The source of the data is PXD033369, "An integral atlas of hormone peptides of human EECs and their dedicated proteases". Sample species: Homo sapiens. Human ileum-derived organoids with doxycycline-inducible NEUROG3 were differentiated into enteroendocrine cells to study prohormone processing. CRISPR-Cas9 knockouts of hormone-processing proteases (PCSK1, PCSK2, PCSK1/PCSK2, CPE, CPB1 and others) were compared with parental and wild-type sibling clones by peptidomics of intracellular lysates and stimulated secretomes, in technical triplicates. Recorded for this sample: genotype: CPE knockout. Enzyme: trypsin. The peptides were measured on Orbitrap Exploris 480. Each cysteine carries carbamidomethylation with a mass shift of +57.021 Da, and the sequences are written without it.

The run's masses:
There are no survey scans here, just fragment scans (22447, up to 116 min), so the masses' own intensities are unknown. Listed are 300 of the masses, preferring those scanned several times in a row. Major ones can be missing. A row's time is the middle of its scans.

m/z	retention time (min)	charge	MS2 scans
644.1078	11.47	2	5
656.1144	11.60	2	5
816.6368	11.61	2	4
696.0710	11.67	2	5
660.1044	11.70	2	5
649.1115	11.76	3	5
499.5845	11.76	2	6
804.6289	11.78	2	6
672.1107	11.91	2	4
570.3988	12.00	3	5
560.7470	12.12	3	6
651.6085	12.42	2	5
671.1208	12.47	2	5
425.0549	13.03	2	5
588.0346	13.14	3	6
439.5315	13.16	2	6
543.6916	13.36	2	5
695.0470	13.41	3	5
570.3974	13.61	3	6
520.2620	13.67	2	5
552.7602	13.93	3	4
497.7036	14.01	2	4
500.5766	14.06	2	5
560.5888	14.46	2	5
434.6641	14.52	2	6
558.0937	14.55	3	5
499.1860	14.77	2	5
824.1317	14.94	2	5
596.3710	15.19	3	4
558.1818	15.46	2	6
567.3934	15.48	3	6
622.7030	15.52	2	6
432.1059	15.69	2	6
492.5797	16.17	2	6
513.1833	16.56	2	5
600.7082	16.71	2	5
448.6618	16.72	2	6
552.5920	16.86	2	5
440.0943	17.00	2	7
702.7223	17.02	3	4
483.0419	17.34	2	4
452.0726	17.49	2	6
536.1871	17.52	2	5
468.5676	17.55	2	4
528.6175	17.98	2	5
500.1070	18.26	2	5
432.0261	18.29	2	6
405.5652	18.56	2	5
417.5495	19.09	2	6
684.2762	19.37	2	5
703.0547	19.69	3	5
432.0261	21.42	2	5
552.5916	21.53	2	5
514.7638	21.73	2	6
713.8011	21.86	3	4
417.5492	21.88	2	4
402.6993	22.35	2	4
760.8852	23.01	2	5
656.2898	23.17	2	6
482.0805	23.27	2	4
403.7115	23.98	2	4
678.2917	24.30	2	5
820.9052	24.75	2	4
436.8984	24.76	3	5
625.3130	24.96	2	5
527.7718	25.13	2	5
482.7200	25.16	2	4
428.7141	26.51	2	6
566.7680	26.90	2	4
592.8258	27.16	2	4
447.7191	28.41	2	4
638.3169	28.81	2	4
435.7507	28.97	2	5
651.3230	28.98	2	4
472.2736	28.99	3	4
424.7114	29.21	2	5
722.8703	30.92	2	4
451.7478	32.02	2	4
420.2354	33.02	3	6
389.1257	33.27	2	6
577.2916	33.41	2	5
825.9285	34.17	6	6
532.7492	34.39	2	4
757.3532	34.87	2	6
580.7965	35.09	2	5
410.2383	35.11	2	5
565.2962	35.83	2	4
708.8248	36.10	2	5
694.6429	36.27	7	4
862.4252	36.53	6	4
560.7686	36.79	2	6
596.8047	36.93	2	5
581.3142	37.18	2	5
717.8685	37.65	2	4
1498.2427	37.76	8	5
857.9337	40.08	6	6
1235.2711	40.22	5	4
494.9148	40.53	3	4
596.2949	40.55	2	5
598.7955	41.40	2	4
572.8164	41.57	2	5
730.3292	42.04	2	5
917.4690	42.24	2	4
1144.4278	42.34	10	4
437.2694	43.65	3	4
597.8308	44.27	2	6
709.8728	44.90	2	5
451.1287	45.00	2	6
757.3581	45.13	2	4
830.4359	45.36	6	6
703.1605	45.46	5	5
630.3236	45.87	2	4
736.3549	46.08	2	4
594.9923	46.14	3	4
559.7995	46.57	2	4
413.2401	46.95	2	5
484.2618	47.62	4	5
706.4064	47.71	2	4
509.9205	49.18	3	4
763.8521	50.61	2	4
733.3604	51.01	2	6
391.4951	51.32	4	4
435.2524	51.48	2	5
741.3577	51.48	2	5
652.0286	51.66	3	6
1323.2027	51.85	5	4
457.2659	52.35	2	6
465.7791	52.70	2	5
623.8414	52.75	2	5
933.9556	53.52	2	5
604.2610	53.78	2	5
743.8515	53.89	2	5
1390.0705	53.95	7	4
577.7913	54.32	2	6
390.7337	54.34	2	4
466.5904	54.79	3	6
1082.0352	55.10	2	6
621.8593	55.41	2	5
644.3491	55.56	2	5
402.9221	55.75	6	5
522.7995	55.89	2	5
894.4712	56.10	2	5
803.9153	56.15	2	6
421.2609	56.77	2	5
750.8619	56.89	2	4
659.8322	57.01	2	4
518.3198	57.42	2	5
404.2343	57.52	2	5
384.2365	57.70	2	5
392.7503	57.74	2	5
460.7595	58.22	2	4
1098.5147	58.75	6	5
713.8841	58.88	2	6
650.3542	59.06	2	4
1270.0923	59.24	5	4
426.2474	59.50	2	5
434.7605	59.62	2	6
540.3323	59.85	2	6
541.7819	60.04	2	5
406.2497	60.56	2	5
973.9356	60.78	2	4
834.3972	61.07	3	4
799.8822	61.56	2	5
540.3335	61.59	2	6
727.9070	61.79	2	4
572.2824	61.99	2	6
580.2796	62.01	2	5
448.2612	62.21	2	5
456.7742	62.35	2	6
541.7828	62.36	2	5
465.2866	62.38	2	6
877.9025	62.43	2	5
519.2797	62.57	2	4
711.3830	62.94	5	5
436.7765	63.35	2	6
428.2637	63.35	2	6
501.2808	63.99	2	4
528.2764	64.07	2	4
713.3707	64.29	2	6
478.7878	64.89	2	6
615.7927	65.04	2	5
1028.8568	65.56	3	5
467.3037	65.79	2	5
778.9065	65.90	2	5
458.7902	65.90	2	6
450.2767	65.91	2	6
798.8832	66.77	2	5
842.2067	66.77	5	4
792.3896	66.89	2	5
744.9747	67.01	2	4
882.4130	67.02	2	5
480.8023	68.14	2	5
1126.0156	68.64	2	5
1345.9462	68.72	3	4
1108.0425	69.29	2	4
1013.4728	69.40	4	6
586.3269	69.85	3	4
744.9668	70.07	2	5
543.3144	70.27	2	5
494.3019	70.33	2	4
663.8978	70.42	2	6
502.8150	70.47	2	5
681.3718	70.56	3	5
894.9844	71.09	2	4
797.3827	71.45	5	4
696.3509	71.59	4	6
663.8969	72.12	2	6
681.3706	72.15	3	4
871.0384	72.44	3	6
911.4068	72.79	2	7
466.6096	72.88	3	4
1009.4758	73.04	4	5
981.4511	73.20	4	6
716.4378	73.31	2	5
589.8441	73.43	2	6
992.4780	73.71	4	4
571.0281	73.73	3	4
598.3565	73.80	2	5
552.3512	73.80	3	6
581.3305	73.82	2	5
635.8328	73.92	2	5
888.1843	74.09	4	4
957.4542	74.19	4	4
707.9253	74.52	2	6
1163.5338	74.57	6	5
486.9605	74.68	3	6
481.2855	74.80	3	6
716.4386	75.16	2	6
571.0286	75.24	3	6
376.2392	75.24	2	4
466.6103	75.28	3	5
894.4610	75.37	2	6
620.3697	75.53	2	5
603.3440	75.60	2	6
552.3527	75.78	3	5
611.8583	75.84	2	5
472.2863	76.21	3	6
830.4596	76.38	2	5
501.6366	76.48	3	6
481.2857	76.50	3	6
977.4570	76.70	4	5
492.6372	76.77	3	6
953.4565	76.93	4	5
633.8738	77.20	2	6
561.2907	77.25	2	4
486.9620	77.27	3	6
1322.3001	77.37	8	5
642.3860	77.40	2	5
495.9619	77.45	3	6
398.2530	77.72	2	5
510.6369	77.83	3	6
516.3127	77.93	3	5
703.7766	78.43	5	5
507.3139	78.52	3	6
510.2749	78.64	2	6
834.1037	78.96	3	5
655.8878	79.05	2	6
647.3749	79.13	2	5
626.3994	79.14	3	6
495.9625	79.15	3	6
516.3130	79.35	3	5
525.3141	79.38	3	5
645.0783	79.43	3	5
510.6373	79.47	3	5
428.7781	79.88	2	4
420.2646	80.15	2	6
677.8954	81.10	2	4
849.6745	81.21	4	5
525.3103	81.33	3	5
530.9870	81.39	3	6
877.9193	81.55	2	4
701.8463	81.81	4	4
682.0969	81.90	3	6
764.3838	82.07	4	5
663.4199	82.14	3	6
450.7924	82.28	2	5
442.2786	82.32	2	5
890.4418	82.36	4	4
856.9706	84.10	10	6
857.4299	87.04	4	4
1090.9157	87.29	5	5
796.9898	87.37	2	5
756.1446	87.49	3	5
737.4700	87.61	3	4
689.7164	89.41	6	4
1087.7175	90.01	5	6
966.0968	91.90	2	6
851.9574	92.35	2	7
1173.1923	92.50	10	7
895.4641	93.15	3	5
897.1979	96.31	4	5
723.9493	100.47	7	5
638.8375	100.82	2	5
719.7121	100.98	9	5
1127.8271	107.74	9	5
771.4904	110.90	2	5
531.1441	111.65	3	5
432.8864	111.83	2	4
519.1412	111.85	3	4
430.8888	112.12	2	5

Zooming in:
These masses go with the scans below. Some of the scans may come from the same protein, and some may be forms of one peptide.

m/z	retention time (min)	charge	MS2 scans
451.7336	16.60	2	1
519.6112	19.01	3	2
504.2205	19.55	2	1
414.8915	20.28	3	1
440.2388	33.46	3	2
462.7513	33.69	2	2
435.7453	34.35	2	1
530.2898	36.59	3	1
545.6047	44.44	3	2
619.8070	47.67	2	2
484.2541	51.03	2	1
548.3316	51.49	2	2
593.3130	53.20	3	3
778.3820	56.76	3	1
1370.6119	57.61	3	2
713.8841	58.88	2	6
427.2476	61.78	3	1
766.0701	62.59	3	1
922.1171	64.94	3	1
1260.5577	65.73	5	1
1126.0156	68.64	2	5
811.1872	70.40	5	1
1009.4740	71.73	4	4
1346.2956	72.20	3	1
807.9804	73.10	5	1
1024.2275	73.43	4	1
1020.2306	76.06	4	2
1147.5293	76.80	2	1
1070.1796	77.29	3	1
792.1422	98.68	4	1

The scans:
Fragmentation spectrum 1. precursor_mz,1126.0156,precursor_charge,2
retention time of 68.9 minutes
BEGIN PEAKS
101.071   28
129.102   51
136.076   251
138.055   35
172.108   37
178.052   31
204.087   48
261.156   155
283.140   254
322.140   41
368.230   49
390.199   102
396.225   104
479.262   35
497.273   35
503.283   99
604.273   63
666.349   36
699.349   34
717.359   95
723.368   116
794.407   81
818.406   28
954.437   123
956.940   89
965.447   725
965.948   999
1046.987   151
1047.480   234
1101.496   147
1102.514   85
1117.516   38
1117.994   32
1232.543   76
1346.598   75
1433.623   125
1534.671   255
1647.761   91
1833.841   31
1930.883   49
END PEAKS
Candidates, best first: {"SAYPGQITSNMFCAGYLEGGK": "near certain, 99%"}
Matched peaks:
965.948 y18^2 M+1
965.447 y18^2
1534.671 y14
283.140 int(PGQ)
136.076 Y immonium
1047.480 y19^2 M+1
261.156 y3
1046.987 y19^2
1101.496 y10
1433.623 y13
954.437 y9
723.368 y7
396.225 int(PGQI)
390.199 y4
503.283 y5
717.359 b7
1647.761 y15
956.940 y18-NH3^2
794.407 y8
1232.543 y11
1346.598 y12
604.273 b6
129.102 y1-H2O
322.140 b3
666.349 y6
497.273 int(PGQIT)
699.349 b7-H2O
101.071 Q immonium
818.406 b8

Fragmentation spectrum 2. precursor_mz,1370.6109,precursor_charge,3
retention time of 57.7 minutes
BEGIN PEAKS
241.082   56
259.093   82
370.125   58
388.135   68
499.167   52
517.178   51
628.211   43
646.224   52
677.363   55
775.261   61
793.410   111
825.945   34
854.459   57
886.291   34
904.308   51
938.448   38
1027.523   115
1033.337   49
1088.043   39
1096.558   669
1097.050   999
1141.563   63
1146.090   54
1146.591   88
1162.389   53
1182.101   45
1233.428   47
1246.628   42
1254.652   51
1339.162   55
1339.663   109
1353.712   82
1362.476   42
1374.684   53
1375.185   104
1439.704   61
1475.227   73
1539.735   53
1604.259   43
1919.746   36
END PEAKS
Candidates, best first: {"EEEEEEEEEAEAGEEAVPEEEGPTVVLNPHPSLGYKE": "near certain, 99%"}
Matched peaks:
1097.050 y20^2 M+1
1096.558 y20^2
1027.523 y9
793.410 y7
1339.663 y25^2 M+1
1375.185 y26^2 M+1
1146.591 y21^2 M+1
259.093 b2
1353.712 y12
388.135 b3
1141.563 y10
775.261 b6
370.125 b3-H2O
854.459 y16^2
241.082 b2-H2O
1339.162 y25^2
677.363 y12^2
1146.090 y21^2
1374.684 y26^2
1162.389 b9
646.224 b5
499.167 b4-H2O
517.178 b4
1254.652 y11
904.308 b7
1033.337 b8
1233.428 b10
628.211 b5-H2O
1362.476 b11
1088.043 y20-NH3^2
886.291 b7-H2O
825.945 y15^2

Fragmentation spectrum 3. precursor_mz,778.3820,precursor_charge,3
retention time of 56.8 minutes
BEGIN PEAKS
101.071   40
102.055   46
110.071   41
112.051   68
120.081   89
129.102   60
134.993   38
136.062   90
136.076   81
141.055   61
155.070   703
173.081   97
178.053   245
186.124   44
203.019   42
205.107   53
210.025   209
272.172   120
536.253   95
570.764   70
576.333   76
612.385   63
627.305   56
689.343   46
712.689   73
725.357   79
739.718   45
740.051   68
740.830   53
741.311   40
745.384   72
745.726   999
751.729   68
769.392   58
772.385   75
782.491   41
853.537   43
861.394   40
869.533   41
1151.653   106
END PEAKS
Candidates, best first: {"GWRPSSREDS[+79.9663]LEAGLPLQVR": "likely, 75%", "GWRPS[+79.9663]SREDSLEAGLPLQVR": "long shot, 5%", "GWRPSS[+79.9663]REDSLEAGLPLQVR": "long shot, 5%"}
Same sequence; the site is what is uncertain.
Matched peaks (first sequence):
745.726 prec-H3PO4^3
536.253 b9^2
772.385 prec-H2O^3
570.764 b10-H3PO4^2
612.385 y5
627.305 b11-H3PO4^2
689.343 y12^2
102.055 E immonium
853.537 y8
782.491 y7
101.071 Q immonium
861.394 b15^2

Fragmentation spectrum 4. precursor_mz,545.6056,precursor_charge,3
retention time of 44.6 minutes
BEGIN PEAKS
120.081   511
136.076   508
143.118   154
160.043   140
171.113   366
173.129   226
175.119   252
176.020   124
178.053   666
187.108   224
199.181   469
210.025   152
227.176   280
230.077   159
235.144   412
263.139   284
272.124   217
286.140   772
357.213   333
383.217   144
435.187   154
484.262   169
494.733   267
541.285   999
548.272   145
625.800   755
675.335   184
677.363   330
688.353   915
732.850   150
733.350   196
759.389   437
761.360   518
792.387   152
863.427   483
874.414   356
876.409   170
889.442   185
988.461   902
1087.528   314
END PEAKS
Candidates, best first: {"LGDVYVNDAFGTAHR": "near certain, 99%"}
Matched peaks:
541.285 y5
688.353 y6
988.461 y9
286.140 b3
625.800 y11^2
761.360 y14^2
120.081 F immonium
136.076 Y immonium
759.389 y7
235.144 int(VY-CO)
171.113 b2
874.414 y8
1087.528 y10
263.139 int(VY)
494.733 y9^2
175.119 y1
272.124 int(GDV)
733.350 y13^2 M+1
675.335 y12^2
876.409 b8
484.262 y4
230.077 int(ND)
435.187 int(GDVY)
143.118 a2
732.850 y13^2
548.272 b5
383.217 y3

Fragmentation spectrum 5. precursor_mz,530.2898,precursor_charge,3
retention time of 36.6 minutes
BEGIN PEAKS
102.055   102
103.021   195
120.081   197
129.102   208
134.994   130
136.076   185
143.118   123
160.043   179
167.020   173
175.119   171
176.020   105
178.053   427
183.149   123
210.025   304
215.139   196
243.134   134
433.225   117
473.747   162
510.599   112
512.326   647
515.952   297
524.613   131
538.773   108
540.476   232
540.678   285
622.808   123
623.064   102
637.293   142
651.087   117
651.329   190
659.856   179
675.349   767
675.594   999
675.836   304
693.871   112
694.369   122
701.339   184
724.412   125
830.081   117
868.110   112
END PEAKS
Candidates, best first: {"[+43.0058]-ARAYGFRGPGPQLR": "long shot, 25%"}
Matched peaks:
120.081 F immonium
651.329 b12^2
136.076 Y immonium
659.856 y12^2
175.119 y1
524.613 prec-NH3^3
724.412 y7
433.225 b7^2
538.773 b10^2

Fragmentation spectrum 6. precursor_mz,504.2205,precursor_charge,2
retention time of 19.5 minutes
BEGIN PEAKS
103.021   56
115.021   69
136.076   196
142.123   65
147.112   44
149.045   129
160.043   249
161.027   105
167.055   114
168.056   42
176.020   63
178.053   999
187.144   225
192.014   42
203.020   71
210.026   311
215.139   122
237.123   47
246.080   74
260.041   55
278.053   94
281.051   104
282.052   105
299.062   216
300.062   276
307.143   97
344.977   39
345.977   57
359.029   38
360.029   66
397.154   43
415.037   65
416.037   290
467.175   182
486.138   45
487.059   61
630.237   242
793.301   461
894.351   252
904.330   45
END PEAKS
Candidates, best first: {"LTYYCCK": "near certain, 99%"}
Matched peaks:
793.301 y5
894.351 y6
630.237 y4
187.144 a2
136.076 Y immonium
467.175 y3
215.139 b2
307.143 y2
147.112 y1
397.154 y5^2

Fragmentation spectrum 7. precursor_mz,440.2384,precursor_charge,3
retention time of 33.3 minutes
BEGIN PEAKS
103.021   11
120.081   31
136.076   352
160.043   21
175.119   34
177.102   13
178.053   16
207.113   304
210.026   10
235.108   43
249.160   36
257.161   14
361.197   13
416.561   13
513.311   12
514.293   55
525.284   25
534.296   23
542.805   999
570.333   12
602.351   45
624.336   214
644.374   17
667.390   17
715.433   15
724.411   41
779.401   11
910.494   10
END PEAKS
Candidates, best first: {"AYGFRGPGPQLR": "near certain, 99%"}
Matched peaks:
542.805 y10^2
136.076 Y immonium
207.113 a2
624.336 y11^2
514.293 y9^2
235.108 b2
724.411 y7
175.119 y1
120.081 F immonium
534.296 y10-NH3^2
667.390 y6
257.161 y4^2
361.197 int(GFR)
416.561 y11^3
513.311 y4
570.333 y5

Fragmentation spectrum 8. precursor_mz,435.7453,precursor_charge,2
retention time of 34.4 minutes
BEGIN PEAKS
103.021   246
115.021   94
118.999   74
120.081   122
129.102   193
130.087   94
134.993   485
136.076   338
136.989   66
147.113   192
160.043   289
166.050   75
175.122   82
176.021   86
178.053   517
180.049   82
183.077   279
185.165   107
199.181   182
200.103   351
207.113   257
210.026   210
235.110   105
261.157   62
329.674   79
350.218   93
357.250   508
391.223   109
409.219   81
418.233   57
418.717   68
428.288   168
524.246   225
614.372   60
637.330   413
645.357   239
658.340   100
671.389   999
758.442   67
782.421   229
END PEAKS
Candidates, best first: {"AQGWAPLK": "near certain, 99%"}
Matched peaks:
671.389 y6
357.250 y3
200.103 b2
183.077 b2-NH3
782.421 y7-NH3
129.102 y1-H2O
147.113 y1
428.288 y4
130.087 y1-NH3
614.372 y5

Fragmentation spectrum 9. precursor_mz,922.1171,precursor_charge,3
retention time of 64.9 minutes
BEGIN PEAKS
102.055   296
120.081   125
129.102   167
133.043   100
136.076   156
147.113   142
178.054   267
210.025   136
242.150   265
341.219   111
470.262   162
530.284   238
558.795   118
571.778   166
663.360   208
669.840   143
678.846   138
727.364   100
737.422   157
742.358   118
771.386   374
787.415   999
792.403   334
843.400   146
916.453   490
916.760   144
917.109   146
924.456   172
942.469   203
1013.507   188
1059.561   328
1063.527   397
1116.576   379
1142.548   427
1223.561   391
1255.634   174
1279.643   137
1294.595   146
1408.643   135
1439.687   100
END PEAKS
Candidates, best first: {"AYHEQLTVAEITNACFEPANQMVK": "near certain, 99%"}
Matched peaks:
787.415 y7
916.453 y8
1142.548 b10
1063.527 y9
1223.561 y10
771.386 b14^2
102.055 E immonium
942.469 b8
1013.507 b9
1255.634 b11
924.456 b8-H2O
129.102 y1-H2O
571.778 b10^2
136.076 Y immonium
843.400 b7
1294.595 y11
669.840 b12-H2O^2
147.113 y1
678.846 b12^2
1408.643 y12
120.081 F immonium
742.358 b6
133.043 C(cam) immonium
Likely also present: LQVEPAVDTSGVQCYGPGIEGQGVFR, charge 3, m/z 921.79; its peaks: b2 242.150, b3 341.219, b4 470.262, y6 663.360, b7 737.422, y7 792.403, y10 1059.561, y11 1116.576, y12 1279.643

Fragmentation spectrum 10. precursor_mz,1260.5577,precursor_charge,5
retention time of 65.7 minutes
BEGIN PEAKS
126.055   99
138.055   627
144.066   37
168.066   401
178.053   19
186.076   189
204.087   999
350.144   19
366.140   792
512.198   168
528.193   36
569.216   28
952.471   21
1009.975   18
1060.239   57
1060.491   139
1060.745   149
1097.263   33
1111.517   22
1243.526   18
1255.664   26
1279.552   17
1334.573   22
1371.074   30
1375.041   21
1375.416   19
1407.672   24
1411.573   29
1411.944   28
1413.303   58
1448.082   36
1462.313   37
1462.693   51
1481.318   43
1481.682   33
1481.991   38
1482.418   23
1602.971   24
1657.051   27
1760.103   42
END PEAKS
Candidates, best first: unidentified

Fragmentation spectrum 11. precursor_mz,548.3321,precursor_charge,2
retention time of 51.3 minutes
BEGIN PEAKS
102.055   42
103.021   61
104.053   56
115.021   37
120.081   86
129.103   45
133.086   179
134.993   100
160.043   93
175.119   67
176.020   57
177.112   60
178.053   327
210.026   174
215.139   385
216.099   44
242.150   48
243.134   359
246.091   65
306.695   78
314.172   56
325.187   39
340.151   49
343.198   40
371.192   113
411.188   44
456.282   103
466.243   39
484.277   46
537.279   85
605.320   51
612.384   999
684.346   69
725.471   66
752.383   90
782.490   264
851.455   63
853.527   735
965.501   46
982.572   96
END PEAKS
Candidates, best first: {"LEAGLPLQVR": "near certain, 99%"}
Matched peaks:
612.384 y5
853.527 y8
215.139 a2
243.134 b2
782.490 y7
371.192 b4
456.282 a5
982.572 y9
306.695 y5^2
175.119 y1
725.471 y6
314.172 b3
242.150 int(LQ)
484.277 b5
102.055 E immonium
343.198 a4

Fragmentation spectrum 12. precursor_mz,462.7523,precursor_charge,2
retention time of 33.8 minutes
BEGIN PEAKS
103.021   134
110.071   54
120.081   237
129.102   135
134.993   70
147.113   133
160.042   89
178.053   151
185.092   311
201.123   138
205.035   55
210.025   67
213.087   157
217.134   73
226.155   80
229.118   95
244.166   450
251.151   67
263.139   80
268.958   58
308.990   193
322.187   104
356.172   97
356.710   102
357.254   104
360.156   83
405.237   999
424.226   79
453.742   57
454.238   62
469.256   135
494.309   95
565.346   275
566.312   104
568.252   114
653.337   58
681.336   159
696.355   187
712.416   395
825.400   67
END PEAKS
Candidates, best first: {"DPFAHLPK": "near certain, 99%"}
Matched peaks:
405.237 y7^2
244.166 y2
712.416 y6
185.092 a2
565.346 y5
120.081 F immonium
681.336 b6
213.087 b2
129.102 y1-H2O
469.256 int(FAHL)
147.113 y1
568.252 b5
566.312 int(PFAHL)
322.187 int(AHL)
356.710 y6^2
356.172 int(FAH)
494.309 y4
360.156 b3
226.155 y2-H2O
251.151 int(HL)
454.238 prec-NH3^2
653.337 a6
453.742 prec-H2O^2
110.071 H immonium

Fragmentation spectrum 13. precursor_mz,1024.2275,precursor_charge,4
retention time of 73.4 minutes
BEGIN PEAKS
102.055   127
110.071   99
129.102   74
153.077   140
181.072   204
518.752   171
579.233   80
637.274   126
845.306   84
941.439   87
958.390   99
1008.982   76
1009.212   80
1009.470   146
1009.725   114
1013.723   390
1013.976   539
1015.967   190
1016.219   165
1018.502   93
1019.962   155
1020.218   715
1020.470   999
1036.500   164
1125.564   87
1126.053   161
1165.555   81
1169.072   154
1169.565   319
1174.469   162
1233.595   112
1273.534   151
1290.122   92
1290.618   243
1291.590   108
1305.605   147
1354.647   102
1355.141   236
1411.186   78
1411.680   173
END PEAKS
Candidates, best first: {"[+43.0058]-HSGFEDELSEVLENQSSQAELKEAVEEPSSKDVM[+15.9949]EK": "long shot, 30%"}
Matched peaks:
1020.470 prec-NH3^4 M+2
1020.218 prec-NH3^4 M+1
1169.565 y21^2 M+1
1290.618 y23^2 M+1
1355.141 y24^2 M+1
181.072 b1
1411.680 y25^2 M+1
518.752 y9^2
1036.500 y9
1174.469 b10
1019.962 prec-NH3^4
1169.072 y21^2
1273.534 b11
1009.470 y18-NH3^2
153.077 a1
102.055 E immonium
637.274 y5
1354.647 y24^2
958.390 b8
110.071 H immonium
1018.502 y9-H2O
1290.122 y23^2
1125.564 y20^2
845.306 b7
1165.555 y10
1411.186 y25^2
1008.982 y18-H2O^2
129.102 y1-H2O

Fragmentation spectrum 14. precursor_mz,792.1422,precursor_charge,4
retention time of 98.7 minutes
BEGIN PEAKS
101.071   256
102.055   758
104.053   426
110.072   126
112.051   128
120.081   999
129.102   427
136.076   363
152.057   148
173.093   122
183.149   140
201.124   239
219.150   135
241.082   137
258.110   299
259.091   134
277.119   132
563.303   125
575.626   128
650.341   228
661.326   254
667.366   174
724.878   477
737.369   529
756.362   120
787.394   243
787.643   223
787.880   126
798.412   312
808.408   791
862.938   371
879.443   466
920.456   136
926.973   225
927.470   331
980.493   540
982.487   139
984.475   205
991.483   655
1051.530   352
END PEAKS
Candidates, best first: {"DIKEKLCYVALDFENEM[+15.9949]ATAASSSSLEK": "very likely, 90%"}
Matched peaks:
120.081 F immonium
808.408 y8
102.055 E immonium
980.493 y10
737.369 y7
724.878 b12^2
879.443 y9
129.102 y1-H2O
104.053 M immonium
862.938 b14^2
136.076 Y immonium
1051.530 y11
798.412 b13^2
201.124 a2
650.341 y6
984.475 b16^2
667.366 b11^2
277.119 int(FE)
575.626 b14^3
787.880 prec-NH3^4
563.303 y5
173.093 int(AT)

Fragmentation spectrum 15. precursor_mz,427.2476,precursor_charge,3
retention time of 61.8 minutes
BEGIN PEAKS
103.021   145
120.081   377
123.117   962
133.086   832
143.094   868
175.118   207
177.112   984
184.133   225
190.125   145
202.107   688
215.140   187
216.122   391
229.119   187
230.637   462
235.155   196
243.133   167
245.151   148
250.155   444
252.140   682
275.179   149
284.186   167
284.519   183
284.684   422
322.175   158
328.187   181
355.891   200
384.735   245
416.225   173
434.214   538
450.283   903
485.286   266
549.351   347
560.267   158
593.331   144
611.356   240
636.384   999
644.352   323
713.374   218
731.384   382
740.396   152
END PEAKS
Candidates, best first: no confident match

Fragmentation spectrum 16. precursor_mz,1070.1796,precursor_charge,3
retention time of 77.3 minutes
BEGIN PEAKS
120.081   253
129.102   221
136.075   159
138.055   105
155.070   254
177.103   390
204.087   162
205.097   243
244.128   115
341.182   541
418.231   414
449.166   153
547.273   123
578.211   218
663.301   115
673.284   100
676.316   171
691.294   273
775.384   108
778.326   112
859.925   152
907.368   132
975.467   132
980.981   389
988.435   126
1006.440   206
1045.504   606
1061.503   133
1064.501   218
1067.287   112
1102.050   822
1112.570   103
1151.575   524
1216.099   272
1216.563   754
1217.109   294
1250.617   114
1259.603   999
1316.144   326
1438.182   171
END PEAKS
Candidates, best first: {"GFEDELSEVLENQSSQAELKEAVEEPSSK": "near certain, 99%"}
Matched peaks:
1259.603 y23^2
1102.050 y20^2
1045.504 y19^2
1151.575 y21^2
418.231 y4
177.103 a2
980.981 y18^2
1316.144 y24^2
691.294 b6
1216.099 y22^2
120.081 F immonium
205.097 b2
129.102 y1-H2O
578.211 b5
1064.501 prec-NH3^3
1006.440 b9
1438.182 y26^2
676.316 y6
449.166 b4
859.925 y16^2
907.368 b8
975.467 y9
988.435 b9-H2O
547.273 y5
663.301 a6
1250.617 y23-H2O^2
778.326 b7
775.384 y7
673.284 b6-H2O

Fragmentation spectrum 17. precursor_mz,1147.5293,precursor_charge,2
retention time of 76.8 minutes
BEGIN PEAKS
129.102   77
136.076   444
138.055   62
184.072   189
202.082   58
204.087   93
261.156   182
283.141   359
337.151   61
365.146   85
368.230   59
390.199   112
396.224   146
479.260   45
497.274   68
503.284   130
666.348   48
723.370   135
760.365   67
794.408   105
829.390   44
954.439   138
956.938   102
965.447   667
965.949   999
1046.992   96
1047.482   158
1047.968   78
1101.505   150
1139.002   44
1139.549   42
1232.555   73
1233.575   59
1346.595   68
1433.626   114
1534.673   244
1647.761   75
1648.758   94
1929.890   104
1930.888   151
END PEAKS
Against scan 1, the neutral mass is about 43.03 Da heavier. Recurring here: that scan's y10, y11, y12, y13, y14, y15, y18^2 and y19^2.
Candidates, best first: {"[+43.0058]-SAYPGQITSNMFCAGYLEGGK": "likely, 80%"}
Matched peaks:
965.949 y18^2 M+1
965.447 y18^2
136.076 Y immonium
283.141 int(PGQ)
1534.673 y14
184.072 b2-H2O
261.156 y3
1930.888 y18 M+1
1101.505 y10
396.224 int(PGQI)
954.439 y9
723.370 y7
503.284 y5
1433.626 y13
390.199 y4
794.408 y8
1929.890 y18
956.938 y18-NH3^2
1046.992 y19^2
1648.758 y15 M+1
365.146 b3
129.102 y1-H2O
1647.761 y15
1232.555 y11
497.274 int(PGQIT)
1346.595 y12
760.365 b7
337.151 a3
202.082 b2
666.348 y6
1139.002 prec-NH3^2

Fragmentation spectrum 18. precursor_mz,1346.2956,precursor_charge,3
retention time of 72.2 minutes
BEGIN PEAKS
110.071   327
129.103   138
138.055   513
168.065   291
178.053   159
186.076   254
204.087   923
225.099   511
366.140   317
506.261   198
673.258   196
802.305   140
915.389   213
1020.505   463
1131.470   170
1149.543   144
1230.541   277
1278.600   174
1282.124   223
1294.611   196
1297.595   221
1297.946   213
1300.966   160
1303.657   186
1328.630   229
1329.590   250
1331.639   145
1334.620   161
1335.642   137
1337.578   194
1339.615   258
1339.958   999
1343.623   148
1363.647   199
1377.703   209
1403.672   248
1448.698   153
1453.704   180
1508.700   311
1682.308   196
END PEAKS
Candidates, best first: {"HSGFEDELSEVLEN[+0.9840]QSSQAELKEAVEEPSSKDVMEK with an M+1 precursor": "toss-up, 50%", "HSGFEDELSEVLENQ[+0.9840]SSQAELKEAVEEPSSKDVMEK with an M+1 precursor": "long shot, 15%", "HSGFEDELSEVLENQSSQ[+0.9840]AELKEAVEEPSSKDVMEK with an M+1 precursor": "long shot, 15%", "HSGFEDELSEVLENQSSQAELKEAVEEPSSKDVMEK with an M+2 precursor": "long shot, 5%"}
The extra dalton could be deamidation or an isotope peak.
Matched peaks (first sequence):
1339.958 prec-H2O^3
225.099 b2
1020.505 y9
110.071 H immonium
1508.700 b27^2
1230.541 b11
1403.672 y25^2
915.389 b8
506.261 y4
1294.611 b23^2
1682.308 y30^2
673.258 b6
1278.600 y11
1131.470 b10
1448.698 y13
1343.623 b12
1149.543 y10
802.305 b7
129.103 y1-H2O

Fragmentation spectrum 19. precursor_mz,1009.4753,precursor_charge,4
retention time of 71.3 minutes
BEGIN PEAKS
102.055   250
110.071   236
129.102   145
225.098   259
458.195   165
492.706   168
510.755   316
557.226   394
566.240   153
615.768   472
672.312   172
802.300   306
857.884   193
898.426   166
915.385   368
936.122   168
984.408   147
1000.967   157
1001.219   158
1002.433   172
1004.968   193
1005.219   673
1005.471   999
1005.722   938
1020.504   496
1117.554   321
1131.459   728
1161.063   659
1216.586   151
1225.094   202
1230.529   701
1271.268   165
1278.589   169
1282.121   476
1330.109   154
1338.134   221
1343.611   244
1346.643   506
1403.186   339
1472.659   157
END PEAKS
Candidates, best first: {"HSGFEDELSEVLENQSSQAELKEAVEEPSSKDVMEK": "very likely, 90%"}
Matched peaks:
1005.471 prec-NH3^4 M+1
1005.722 prec-NH3^4 M+2
1131.459 b10
1230.529 b11
1005.219 prec-NH3^4
1161.063 y21^2
1346.643 y24^2
1020.504 y9
1282.121 y23^2
615.768 b11^2
557.226 b10-H2O^2
915.385 b8
1403.186 y25^2
1117.554 y20^2
510.755 y9^2
802.300 b7
225.098 b2
102.055 E immonium
1343.611 b12
110.071 H immonium
1338.134 y24-NH3^2
1225.094 y22^2
857.884 b15^2
1004.968 prec-H2O^4
672.312 b12^2
1278.589 y11
492.706 b9-H2O^2
458.195 b8^2
1472.659 b13
566.240 b10^2
1216.586 y22-NH3^2
984.408 b9-H2O
129.102 y1-H2O

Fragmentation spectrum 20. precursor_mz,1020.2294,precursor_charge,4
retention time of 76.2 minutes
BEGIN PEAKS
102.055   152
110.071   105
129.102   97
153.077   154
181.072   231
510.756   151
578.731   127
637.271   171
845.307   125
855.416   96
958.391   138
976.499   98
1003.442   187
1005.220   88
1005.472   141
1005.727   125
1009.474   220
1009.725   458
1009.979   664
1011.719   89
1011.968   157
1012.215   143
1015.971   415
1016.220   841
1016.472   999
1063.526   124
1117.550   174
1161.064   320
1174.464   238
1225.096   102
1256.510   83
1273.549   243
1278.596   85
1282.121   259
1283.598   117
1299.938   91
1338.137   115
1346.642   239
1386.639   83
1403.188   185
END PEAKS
Candidates, best first: no peptide assigned

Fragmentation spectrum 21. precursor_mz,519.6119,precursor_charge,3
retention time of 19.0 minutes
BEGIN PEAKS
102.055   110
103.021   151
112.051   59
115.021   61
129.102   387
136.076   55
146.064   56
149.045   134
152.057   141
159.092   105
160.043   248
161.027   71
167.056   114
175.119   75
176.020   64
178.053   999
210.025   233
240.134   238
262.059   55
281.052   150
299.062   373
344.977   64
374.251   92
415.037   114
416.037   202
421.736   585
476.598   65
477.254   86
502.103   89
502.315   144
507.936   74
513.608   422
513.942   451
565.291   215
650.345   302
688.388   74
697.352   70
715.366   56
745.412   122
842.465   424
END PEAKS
Candidates, best first: {"EKGLSAEPGWQAKR": "near certain, 99%"}
Matched peaks:
421.736 y7^2
513.942 prec-H2O^3 M+1
842.465 y7
513.608 prec-H2O^3
650.345 y12^2
240.134 b2-H2O
565.291 y10^2
502.315 y4
745.412 y6
102.055 a1
159.092 W immonium
374.251 y3
477.254 y8-H2O^2
175.119 y1
688.388 y5
697.352 b7-H2O
476.598 y13^3
715.366 b7

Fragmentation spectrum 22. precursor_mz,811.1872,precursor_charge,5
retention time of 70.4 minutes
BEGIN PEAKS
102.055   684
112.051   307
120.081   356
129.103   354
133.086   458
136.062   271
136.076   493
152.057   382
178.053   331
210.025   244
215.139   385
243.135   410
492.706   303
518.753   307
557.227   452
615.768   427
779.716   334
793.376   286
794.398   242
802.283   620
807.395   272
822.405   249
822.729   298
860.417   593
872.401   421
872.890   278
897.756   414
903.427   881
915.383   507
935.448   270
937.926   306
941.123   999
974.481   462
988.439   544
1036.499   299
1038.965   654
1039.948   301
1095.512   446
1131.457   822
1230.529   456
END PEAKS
Candidates, best first: {"HSGFEDELSEVLENQSSQAELKEAVEEPSSKDVM[+15.9949]EK with an M+1 precursor": "toss-up, 50%", "HSGFEDELSEVLEN[+0.9840]QSSQAELKEAVEEPSSKDVM[+15.9949]EK": "long shot, 5%"}
Matched peaks (first sequence):
941.123 y25^3
903.427 y24^3
1131.457 b10
102.055 E immonium
860.417 y23^3
915.383 b8
1230.529 b11
557.227 b10-H2O^2
615.768 b11^2
243.135 int(EL)
215.139 int(EL-CO)
120.081 F immonium
129.103 y1-H2O
779.716 y21^3
518.753 y9^2
492.706 b9-H2O^2
1036.499 y9
822.405 y22^3

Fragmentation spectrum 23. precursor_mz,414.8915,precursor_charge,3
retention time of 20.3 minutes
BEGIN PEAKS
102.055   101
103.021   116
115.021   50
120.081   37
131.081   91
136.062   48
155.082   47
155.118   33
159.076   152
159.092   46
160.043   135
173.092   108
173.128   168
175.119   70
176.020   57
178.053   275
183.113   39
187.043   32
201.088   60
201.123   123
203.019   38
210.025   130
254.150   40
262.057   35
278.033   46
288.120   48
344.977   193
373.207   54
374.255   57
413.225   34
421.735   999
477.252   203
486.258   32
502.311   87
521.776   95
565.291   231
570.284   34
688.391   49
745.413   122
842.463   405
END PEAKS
Compared with scan 21, this peptide measures about 314.16 Da lighter. Shared peaks include that scan's y1, y3, y4, y5, y6, y7, y7^2 and y10^2.
Candidates, best first: {"LSAEPGWQAKR": "near certain, 99%"}
Matched peaks:
421.735 y7^2
842.463 y7
565.291 y10^2
477.252 y8-H2O^2
173.128 a2
159.076 int(SA)
201.123 b2
745.413 y6
173.092 int(AE-CO)
102.055 E immonium
521.776 y9^2
131.081 int(SA-CO)
502.311 y4
175.119 y1
201.088 int(AE)
374.255 y3
373.207 y6^2
688.391 y5
288.120 int(SAE)
155.082 int(PG)
159.092 W immonium
254.150 b3-H2O
183.113 b2-H2O
413.225 y7-NH3^2
486.258 y8^2

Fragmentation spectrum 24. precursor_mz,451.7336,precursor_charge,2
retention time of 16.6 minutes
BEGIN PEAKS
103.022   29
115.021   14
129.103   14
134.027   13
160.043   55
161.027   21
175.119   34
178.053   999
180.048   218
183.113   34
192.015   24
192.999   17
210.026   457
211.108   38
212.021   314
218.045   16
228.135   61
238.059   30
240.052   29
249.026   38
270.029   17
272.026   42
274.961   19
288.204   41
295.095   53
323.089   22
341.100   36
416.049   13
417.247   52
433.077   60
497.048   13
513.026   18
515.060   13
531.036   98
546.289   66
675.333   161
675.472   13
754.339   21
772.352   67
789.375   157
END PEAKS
Candidates, best first: {"LNEEEIR": "near certain, 99%"}
Matched peaks:
675.333 y5
789.375 y6
772.352 y6-NH3
546.289 y4
228.135 b2
417.247 y3
288.204 y2
211.108 b2-NH3
175.119 y1

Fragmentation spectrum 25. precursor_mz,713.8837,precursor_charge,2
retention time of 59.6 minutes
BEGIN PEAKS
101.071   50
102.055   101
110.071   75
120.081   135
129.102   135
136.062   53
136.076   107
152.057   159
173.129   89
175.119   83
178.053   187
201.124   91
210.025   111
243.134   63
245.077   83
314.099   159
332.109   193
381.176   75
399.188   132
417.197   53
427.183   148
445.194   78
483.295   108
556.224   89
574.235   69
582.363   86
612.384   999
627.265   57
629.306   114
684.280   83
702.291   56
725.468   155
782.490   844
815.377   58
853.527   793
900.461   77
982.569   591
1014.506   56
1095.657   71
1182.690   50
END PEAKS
Against scan 11, this peptide measures about 331.10 Da heavier. Shared peaks include that scan's y1, y5, y6, y7, y8 and y9. Shifted by that mass: scan 11's b2 to 574.235 (b5 here), b4 to 702.291 (b7 here), b5 to 815.377 (b8 here).
Candidates, best first: {"EDSLEAGLPLQVR": "near certain, 99%"}
Matched peaks:
612.384 y5
782.490 y7
853.527 y8
982.569 y9
332.109 b3
314.099 b3-H2O
725.468 y6
427.183 b4-H2O
102.055 a1
201.124 int(SL)
556.224 b5-H2O
173.129 int(SL-CO)
175.119 y1
245.077 b2
684.280 b7-H2O
445.194 b4
1095.657 y10
574.235 b5
243.134 int(LE)
815.377 b8
627.265 b6-H2O
702.291 b7
417.197 a4
101.071 Q immonium
1182.690 y11

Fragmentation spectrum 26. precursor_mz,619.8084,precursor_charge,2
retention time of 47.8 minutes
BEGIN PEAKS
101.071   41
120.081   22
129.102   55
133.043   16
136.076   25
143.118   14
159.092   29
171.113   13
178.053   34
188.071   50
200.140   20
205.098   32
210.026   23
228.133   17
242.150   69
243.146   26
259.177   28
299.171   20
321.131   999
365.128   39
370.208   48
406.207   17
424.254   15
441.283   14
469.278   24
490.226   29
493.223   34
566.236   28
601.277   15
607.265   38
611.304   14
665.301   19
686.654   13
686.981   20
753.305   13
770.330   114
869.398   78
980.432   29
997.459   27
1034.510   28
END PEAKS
Candidates, best first: {"AGLQVYNKCW": "near certain, 99%"}
Matched peaks:
770.330 y5
869.398 y6
242.150 b3
370.208 b4
101.071 a2
365.128 y2
607.265 y4
493.223 y3
205.098 y1
159.092 W immonium
980.432 y7-NH3
566.236 int(YNKC)
1034.510 b9
997.459 y7
136.076 Y immonium
469.278 b5
299.171 int(GLQ)
406.207 int(YNK)
133.043 C(cam) immonium
441.283 a5
753.305 y5-NH3

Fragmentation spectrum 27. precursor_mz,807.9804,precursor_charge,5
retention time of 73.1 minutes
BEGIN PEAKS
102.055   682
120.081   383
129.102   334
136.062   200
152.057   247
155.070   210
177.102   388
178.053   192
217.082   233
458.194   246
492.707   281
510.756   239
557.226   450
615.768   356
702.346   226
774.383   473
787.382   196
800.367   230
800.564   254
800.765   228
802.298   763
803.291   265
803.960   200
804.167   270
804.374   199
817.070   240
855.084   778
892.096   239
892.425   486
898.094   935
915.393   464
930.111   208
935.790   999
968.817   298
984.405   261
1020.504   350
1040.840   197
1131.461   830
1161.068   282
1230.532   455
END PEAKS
Candidates, best first: {"HSGFEDELSEVLENQSSQAELKEAVEEPSSKDVMEK with an M+1 precursor": "toss-up, 55%", "HSGFEDELSEVLEN[+0.9840]QSSQAELKEAVEEPSSKDVMEK": "long shot, 30%", "HSGFEDELSEVLENQ[+0.9840]SSQAELKEAVEEPSSKDVMEK": "long shot, 5%"}
Matched peaks (first sequence):
935.790 y25^3
898.094 y24^3
1131.461 b10
855.084 y23^3
802.298 b7
102.055 E immonium
774.383 y21^3
915.393 b8
1230.532 b11
557.226 b10-H2O^2
120.081 F immonium
615.768 b11^2
1020.504 y9
129.102 y1-H2O
968.817 y26^3
1161.068 y21^2
492.707 b9-H2O^2
804.167 prec-H2O^5
984.405 b9-H2O
458.194 b8^2
817.070 y22^3
510.756 y9^2
217.082 int(SE)
804.374 prec-NH3^5
1040.840 y28^3

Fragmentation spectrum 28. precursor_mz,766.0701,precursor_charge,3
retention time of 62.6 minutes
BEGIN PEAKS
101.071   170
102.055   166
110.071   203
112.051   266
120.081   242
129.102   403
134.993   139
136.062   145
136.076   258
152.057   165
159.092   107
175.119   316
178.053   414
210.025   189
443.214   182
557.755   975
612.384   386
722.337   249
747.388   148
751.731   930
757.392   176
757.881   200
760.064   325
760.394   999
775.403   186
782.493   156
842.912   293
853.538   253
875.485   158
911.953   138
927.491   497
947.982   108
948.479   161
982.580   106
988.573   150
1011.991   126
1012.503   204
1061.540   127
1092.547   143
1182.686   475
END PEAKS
Candidates, best first: {"[+43.0058]-GWRPSSREDSLEAGLPLQVR": "long shot, 35%"}
Matched peaks:
760.394 prec-NH3^3
557.755 b9^2
927.491 y17^2
1182.686 y11
612.384 y5
760.064 prec-H2O^3
175.119 y1
842.912 b15^2
853.538 y8
722.337 b12^2
443.214 b3
101.071 Q immonium
102.055 E immonium
948.479 b17^2 M+1
782.493 y7
1061.540 b19^2
1011.991 b18^2
947.982 b17^2
159.092 W immonium
982.580 y9

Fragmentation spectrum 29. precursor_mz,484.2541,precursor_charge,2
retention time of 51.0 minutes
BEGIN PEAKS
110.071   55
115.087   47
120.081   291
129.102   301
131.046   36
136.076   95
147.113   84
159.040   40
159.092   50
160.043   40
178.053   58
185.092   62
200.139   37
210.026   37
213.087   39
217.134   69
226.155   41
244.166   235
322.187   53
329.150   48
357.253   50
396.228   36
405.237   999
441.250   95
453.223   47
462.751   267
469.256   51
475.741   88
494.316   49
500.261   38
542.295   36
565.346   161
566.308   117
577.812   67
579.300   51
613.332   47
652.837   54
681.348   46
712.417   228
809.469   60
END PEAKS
Against scan 12, this peptide measures about 43.00 Da heavier. The peaks in common include scan 12's y1, y2, y5, y6 and y7^2.
Candidates, best first: {"[+43.0058]-DPFAHLPK": "very likely, 85%"}
Matched peaks:
405.237 y7^2
129.102 y1-H2O
120.081 F immonium
244.166 y2
712.417 y6
565.346 y5
566.308 int(PFAHL)
475.741 prec-NH3^2
147.113 y1
809.469 y7
110.071 H immonium
322.187 int(AHL)
469.256 int(FAHL)
357.253 y3
453.223 int(PFAH)
226.155 y2-H2O
159.040 b1
131.046 a1

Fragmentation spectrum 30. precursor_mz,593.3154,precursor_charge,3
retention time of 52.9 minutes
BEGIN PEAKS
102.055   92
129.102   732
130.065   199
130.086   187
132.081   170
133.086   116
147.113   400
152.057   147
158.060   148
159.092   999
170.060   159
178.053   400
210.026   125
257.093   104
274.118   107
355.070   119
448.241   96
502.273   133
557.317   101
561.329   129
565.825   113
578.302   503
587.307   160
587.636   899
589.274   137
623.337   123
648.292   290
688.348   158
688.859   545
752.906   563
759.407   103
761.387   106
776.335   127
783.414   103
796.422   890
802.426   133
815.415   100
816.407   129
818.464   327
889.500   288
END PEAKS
Candidates, best first: {"WSKMDQLAKELTAEK": "near certain, 99%"}
Matched peaks:
159.092 W immonium
587.636 prec-NH3^3
796.422 y14^2
129.102 y1-H2O
752.906 y13^2
688.859 y12^2
147.113 y1
818.464 y7
889.500 y8
130.086 y1-NH3
587.307 prec-H2O^3
502.273 y13^3
816.407 b14^2
561.329 y5
776.335 b6
623.337 y11^2
565.825 y10^2
274.118 b2
557.317 y10-NH3^2
448.241 y4
102.055 E immonium

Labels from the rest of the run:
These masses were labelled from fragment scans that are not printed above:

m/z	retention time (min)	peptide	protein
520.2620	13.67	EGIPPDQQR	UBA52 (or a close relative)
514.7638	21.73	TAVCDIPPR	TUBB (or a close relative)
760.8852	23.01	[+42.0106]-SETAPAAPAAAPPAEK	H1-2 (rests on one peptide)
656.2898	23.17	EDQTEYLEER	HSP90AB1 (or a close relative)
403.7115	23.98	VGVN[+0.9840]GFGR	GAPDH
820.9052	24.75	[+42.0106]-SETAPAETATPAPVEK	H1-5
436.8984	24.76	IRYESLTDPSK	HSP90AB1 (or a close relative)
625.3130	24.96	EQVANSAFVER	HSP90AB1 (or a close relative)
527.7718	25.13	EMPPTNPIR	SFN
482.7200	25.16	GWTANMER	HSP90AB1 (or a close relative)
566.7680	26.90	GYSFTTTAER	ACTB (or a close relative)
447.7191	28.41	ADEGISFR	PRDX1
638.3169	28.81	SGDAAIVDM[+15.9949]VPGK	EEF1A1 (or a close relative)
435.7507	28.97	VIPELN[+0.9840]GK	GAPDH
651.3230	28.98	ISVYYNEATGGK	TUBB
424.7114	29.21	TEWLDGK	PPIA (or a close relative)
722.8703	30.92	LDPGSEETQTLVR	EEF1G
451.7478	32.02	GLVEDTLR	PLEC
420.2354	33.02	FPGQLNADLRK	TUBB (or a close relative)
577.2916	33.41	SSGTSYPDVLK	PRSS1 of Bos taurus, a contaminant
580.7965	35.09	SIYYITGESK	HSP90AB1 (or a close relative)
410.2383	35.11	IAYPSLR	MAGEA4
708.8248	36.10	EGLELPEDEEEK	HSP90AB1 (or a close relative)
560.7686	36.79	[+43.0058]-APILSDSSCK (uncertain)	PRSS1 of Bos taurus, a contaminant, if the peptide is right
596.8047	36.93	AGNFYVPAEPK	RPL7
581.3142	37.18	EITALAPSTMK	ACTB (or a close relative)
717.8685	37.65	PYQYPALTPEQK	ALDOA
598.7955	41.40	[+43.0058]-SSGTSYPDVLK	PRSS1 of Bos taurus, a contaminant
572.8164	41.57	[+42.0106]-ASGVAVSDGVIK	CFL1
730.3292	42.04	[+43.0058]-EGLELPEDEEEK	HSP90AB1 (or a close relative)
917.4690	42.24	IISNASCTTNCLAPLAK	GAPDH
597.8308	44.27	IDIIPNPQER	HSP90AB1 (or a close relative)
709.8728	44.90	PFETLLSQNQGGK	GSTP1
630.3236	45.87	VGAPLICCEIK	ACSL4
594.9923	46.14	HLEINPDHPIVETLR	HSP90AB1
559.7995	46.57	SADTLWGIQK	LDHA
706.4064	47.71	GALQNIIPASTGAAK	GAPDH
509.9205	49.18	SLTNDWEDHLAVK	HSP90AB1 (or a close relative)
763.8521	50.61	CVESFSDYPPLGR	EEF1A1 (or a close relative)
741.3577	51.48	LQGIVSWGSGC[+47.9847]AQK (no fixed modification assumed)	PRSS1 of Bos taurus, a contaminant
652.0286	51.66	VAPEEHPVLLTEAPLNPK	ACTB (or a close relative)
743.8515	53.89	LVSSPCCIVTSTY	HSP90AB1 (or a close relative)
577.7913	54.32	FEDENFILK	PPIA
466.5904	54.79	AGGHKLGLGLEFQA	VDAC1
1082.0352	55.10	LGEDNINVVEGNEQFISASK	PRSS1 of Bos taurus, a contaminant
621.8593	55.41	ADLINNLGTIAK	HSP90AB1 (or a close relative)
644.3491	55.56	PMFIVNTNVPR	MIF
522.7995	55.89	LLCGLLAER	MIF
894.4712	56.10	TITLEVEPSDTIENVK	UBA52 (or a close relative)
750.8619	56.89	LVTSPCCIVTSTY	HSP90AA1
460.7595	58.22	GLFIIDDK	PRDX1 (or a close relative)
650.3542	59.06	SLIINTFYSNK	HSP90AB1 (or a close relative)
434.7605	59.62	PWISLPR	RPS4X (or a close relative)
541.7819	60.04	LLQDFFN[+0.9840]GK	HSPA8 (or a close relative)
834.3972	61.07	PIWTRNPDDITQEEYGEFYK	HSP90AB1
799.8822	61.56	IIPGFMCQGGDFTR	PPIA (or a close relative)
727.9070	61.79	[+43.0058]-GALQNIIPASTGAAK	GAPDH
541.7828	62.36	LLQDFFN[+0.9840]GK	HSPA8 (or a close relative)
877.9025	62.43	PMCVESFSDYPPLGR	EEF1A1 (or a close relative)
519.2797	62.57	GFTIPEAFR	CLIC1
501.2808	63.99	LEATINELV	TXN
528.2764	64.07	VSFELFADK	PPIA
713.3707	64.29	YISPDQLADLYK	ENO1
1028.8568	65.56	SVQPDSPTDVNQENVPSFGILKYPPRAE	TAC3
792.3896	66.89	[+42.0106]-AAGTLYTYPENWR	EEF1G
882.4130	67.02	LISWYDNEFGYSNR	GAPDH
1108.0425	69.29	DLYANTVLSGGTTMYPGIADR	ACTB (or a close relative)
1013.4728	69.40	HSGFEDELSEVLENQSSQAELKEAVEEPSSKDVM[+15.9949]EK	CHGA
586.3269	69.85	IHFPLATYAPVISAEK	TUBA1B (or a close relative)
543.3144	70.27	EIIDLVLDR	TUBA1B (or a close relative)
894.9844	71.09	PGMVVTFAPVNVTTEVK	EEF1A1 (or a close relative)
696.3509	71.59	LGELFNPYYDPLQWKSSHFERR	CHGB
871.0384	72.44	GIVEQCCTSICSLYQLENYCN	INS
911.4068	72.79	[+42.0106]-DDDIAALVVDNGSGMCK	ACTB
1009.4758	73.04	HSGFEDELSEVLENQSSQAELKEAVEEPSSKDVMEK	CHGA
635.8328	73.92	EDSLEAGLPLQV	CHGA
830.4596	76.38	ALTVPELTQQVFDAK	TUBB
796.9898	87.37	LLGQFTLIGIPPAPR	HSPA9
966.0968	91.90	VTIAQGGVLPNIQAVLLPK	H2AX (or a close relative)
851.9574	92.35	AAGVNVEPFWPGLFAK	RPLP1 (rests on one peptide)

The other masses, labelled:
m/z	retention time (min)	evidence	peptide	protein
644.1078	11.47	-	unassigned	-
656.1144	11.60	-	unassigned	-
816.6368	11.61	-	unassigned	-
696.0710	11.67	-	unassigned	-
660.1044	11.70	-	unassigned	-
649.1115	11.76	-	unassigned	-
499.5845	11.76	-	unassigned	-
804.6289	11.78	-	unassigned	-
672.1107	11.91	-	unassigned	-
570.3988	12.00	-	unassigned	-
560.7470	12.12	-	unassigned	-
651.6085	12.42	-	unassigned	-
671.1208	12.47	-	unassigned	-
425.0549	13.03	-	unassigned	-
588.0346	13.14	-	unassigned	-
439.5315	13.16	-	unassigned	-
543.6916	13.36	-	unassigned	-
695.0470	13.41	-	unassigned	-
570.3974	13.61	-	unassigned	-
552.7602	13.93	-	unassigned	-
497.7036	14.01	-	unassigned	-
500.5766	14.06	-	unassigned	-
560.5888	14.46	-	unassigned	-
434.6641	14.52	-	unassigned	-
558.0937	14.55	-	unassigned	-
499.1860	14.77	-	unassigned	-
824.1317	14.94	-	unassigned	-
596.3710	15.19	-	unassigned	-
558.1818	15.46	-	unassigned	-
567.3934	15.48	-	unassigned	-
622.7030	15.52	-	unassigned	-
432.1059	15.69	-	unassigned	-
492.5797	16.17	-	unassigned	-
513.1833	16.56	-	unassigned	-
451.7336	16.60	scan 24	LNEEEIR	SDCBP
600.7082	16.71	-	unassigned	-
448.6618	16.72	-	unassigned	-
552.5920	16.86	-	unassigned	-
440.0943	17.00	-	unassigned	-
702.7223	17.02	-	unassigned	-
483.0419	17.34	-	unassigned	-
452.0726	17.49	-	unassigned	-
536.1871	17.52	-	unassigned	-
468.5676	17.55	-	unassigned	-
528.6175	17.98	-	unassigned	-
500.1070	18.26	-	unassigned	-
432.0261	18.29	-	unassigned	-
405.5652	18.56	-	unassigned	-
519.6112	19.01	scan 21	EKGLSAEPGWQAKR	CHGA
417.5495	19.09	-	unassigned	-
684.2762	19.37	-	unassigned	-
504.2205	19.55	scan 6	LTYYCCK	CD59
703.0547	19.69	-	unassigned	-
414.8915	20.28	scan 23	LSAEPGWQAKR	CHGA
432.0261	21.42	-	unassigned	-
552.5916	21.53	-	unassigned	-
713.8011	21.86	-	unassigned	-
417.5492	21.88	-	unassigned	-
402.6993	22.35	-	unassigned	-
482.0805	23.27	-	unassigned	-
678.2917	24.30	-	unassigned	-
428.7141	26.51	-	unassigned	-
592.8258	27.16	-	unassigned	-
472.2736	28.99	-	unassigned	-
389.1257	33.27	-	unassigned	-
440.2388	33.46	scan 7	AYGFRGPGPQLR	CHGA
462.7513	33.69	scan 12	DPFAHLPK	EEF1G
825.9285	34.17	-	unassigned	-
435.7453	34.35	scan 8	AQGWAPLK	CPNE1
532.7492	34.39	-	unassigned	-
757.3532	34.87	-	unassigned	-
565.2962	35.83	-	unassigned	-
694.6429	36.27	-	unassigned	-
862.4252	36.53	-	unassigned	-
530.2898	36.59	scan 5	[+43.0058]-ARAYGFRGPGPQLR (only a guess)	CHGA, if the peptide is right
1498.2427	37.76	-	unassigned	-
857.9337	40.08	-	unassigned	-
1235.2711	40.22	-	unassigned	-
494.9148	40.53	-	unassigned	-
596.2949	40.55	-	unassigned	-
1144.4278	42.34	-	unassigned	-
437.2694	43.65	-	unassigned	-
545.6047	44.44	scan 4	LGDVYVNDAFGTAHR	PGK1 (or a close relative)
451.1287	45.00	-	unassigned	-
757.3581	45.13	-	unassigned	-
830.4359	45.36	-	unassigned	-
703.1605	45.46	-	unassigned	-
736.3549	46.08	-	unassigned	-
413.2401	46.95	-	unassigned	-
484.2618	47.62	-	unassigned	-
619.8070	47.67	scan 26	AGLQVYNKCW	CD59
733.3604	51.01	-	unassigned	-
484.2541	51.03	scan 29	[+43.0058]-DPFAHLPK	EEF1G
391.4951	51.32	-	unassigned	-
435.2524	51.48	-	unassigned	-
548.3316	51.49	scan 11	LEAGLPLQVR	CHGA
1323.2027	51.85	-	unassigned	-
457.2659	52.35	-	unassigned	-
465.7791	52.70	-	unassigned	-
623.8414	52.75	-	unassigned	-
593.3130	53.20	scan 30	WSKMDQLAKELTAEK	CHGA
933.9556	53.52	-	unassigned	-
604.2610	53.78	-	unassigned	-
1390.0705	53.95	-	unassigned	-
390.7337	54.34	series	likely an ethoxylated polymer, in a series with steps of C2H4O	-
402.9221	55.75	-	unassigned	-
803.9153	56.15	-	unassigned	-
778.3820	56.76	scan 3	GWRPSSREDS[+79.9663]LEAGLPLQVR (site uncertain)	CHGA
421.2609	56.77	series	likely an ethoxylated polymer, in a series with steps of C2H4O	-
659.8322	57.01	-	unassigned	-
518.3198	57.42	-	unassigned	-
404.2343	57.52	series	likely an ethoxylated polymer, in a series with steps of C2H4O	-
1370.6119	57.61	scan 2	EEEEEEEEEAEAGEEAVPEEEGPTVVLNPHPSLGYKE	CHGA
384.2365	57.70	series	likely an ethoxylated polymer, in a series with steps of C2H4O	-
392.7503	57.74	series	likely an ethoxylated polymer, in a series with steps of C2H4O	-
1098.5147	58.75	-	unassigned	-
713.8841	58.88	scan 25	EDSLEAGLPLQVR	CHGA
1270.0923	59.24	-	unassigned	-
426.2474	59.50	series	likely an ethoxylated polymer, in a series with steps of C2H4O	-
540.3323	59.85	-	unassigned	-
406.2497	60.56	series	likely an ethoxylated polymer, in a series with steps of C2H4O	-
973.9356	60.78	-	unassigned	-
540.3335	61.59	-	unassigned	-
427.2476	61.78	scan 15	unassigned	-
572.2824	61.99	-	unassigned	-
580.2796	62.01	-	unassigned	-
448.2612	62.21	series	likely an ethoxylated polymer, in a series with steps of C2H4O	-
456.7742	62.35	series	likely an ethoxylated polymer, in a series with steps of C2H4O	-
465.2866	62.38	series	likely an ethoxylated polymer, in a series with steps of C2H4O	-
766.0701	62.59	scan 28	[+43.0058]-GWRPSSREDSLEAGLPLQVR (only a guess)	CHGA, if the peptide is right
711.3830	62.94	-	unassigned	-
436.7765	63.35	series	likely an ethoxylated polymer, in a series with steps of C2H4O	-
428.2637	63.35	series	likely an ethoxylated polymer, in a series with steps of C2H4O	-
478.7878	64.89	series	likely an ethoxylated polymer, in a series with steps of C2H4O	-
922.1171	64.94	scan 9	AYHEQLTVAEITNACFEPANQMVK	TUBA1C
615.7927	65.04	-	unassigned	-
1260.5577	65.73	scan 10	unassigned	-
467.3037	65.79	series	likely an ethoxylated polymer, in a series with steps of C2H4O	-
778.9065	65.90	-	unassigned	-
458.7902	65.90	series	likely an ethoxylated polymer, in a series with steps of C2H4O	-
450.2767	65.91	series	likely an ethoxylated polymer, in a series with steps of C2H4O	-
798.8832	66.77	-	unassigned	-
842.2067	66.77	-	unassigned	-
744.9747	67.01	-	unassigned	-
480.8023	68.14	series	likely an ethoxylated polymer, in a series with steps of C2H4O	-
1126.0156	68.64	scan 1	SAYPGQITSNMFCAGYLEGGK	PRSS1 of Bos taurus, a contaminant
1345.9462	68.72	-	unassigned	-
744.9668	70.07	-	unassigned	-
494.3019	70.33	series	likely an ethoxylated polymer, in a series with steps of C2H4O	-
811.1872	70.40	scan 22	HSGFEDELSEVLENQSSQAELKEAVEEPSSKDVM[+15.9949]EK with an M+1 precursor (only a guess)	CHGA, if the peptide is right
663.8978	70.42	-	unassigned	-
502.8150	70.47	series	likely an ethoxylated polymer, in a series with steps of C2H4O	-
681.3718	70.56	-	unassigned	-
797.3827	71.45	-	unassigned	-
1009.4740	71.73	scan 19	HSGFEDELSEVLENQSSQAELKEAVEEPSSKDVMEK	CHGA
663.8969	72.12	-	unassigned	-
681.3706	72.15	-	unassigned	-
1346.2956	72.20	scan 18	HSGFEDELSEVLEN[+0.9840]QSSQAELKEAVEEPSSKDVMEK with an M+1 precursor (uncertain)	CHGA
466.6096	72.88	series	likely an ethoxylated polymer, in a series with steps of C2H4O	-
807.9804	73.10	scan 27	HSGFEDELSEVLENQSSQAELKEAVEEPSSKDVMEK with an M+1 precursor (modification uncertain)	CHGA
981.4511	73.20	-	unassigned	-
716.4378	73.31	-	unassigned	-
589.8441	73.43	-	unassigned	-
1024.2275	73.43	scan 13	[+43.0058]-HSGFEDELSEVLENQSSQAELKEAVEEPSSKDVM[+15.9949]EK (only a guess)	CHGA, if the peptide is right
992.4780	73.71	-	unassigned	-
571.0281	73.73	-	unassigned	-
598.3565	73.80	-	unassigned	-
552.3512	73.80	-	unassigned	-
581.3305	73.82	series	likely an ethoxylated polymer, in a series with steps of C2H4O	-
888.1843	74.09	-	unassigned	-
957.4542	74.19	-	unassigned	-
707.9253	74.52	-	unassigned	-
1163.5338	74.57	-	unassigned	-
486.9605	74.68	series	likely an ethoxylated polymer, in a series with steps of C2H4O	-
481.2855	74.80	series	likely an ethoxylated polymer, in a series with steps of C2H4O	-
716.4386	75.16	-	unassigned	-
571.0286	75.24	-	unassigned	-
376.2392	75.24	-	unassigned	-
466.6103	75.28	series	likely an ethoxylated polymer, in a series with steps of C2H4O	-
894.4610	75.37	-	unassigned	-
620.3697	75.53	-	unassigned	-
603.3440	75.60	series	likely an ethoxylated polymer, in a series with steps of C2H4O	-
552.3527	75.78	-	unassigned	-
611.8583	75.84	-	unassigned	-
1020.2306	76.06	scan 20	unassigned	-
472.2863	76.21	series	likely an ethoxylated polymer, in a series with steps of C2H4O	-
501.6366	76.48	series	likely an ethoxylated polymer, in a series with steps of C2H4O	-
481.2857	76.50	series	likely an ethoxylated polymer, in a series with steps of C2H4O	-
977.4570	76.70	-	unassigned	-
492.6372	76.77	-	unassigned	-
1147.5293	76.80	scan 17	[+43.0058]-SAYPGQITSNMFCAGYLEGGK (uncertain)	PRSS1 of Bos taurus, a contaminant, if the peptide is right
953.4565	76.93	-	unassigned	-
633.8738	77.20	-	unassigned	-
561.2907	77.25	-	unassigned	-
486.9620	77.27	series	likely an ethoxylated polymer, in a series with steps of C2H4O	-
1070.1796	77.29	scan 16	GFEDELSEVLENQSSQAELKEAVEEPSSK	CHGA
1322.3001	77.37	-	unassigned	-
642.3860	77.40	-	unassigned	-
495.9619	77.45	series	likely an ethoxylated polymer, in a series with steps of C2H4O	-
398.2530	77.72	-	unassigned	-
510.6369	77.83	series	likely an ethoxylated polymer, in a series with steps of C2H4O	-
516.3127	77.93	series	likely an ethoxylated polymer, in a series with steps of C2H4O	-
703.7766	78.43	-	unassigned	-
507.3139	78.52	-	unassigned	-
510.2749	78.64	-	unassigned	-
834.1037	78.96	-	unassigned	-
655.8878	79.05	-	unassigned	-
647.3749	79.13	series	likely an ethoxylated polymer, in a series with steps of C2H4O	-
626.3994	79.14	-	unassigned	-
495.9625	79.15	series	likely an ethoxylated polymer, in a series with steps of C2H4O	-
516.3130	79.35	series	likely an ethoxylated polymer, in a series with steps of C2H4O	-
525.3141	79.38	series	likely an ethoxylated polymer, in a series with steps of C2H4O	-
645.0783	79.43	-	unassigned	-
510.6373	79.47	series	likely an ethoxylated polymer, in a series with steps of C2H4O	-
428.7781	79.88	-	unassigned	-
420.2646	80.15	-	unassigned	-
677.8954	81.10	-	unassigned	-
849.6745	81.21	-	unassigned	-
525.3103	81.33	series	likely an ethoxylated polymer, in a series with steps of C2H4O	-
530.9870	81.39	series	likely an ethoxylated polymer, in a series with steps of C2H4O	-
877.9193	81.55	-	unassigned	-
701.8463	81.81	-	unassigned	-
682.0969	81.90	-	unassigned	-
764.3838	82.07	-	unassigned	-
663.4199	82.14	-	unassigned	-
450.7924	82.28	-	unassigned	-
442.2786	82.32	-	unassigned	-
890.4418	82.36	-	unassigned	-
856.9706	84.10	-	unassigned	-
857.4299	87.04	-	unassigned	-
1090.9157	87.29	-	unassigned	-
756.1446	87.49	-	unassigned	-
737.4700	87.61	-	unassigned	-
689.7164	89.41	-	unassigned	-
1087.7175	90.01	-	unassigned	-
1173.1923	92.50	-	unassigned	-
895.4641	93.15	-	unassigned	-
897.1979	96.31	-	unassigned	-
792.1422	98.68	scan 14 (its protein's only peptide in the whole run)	DIKEKLCYVALDFENEM[+15.9949]ATAASSSSLEK	ACTC1 (or a close relative) (rests on one peptide)
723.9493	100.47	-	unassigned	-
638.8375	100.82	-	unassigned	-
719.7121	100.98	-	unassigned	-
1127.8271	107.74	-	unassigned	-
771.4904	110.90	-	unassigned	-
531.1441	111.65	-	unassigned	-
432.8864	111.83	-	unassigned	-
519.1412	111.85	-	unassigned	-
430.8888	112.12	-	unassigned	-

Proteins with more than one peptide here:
- Scans 2, 3, 7, 11, 16, 18, 19, 21, 23, 25, 27 and 30: 10 peptides of Chromogranin-A (CHGA, P10645). These scans cover residues 97-132, 214-264, 342-356, 380-391 and 393-412 of its 457 residues. Scans 5, 13, 22 and 28 may belong here too.
- Scans 6 and 26: 2 peptides of CD59 glycoprotein (CD59, P13987). These scans cover residues 56-65 and 84-90 of its 128 residues.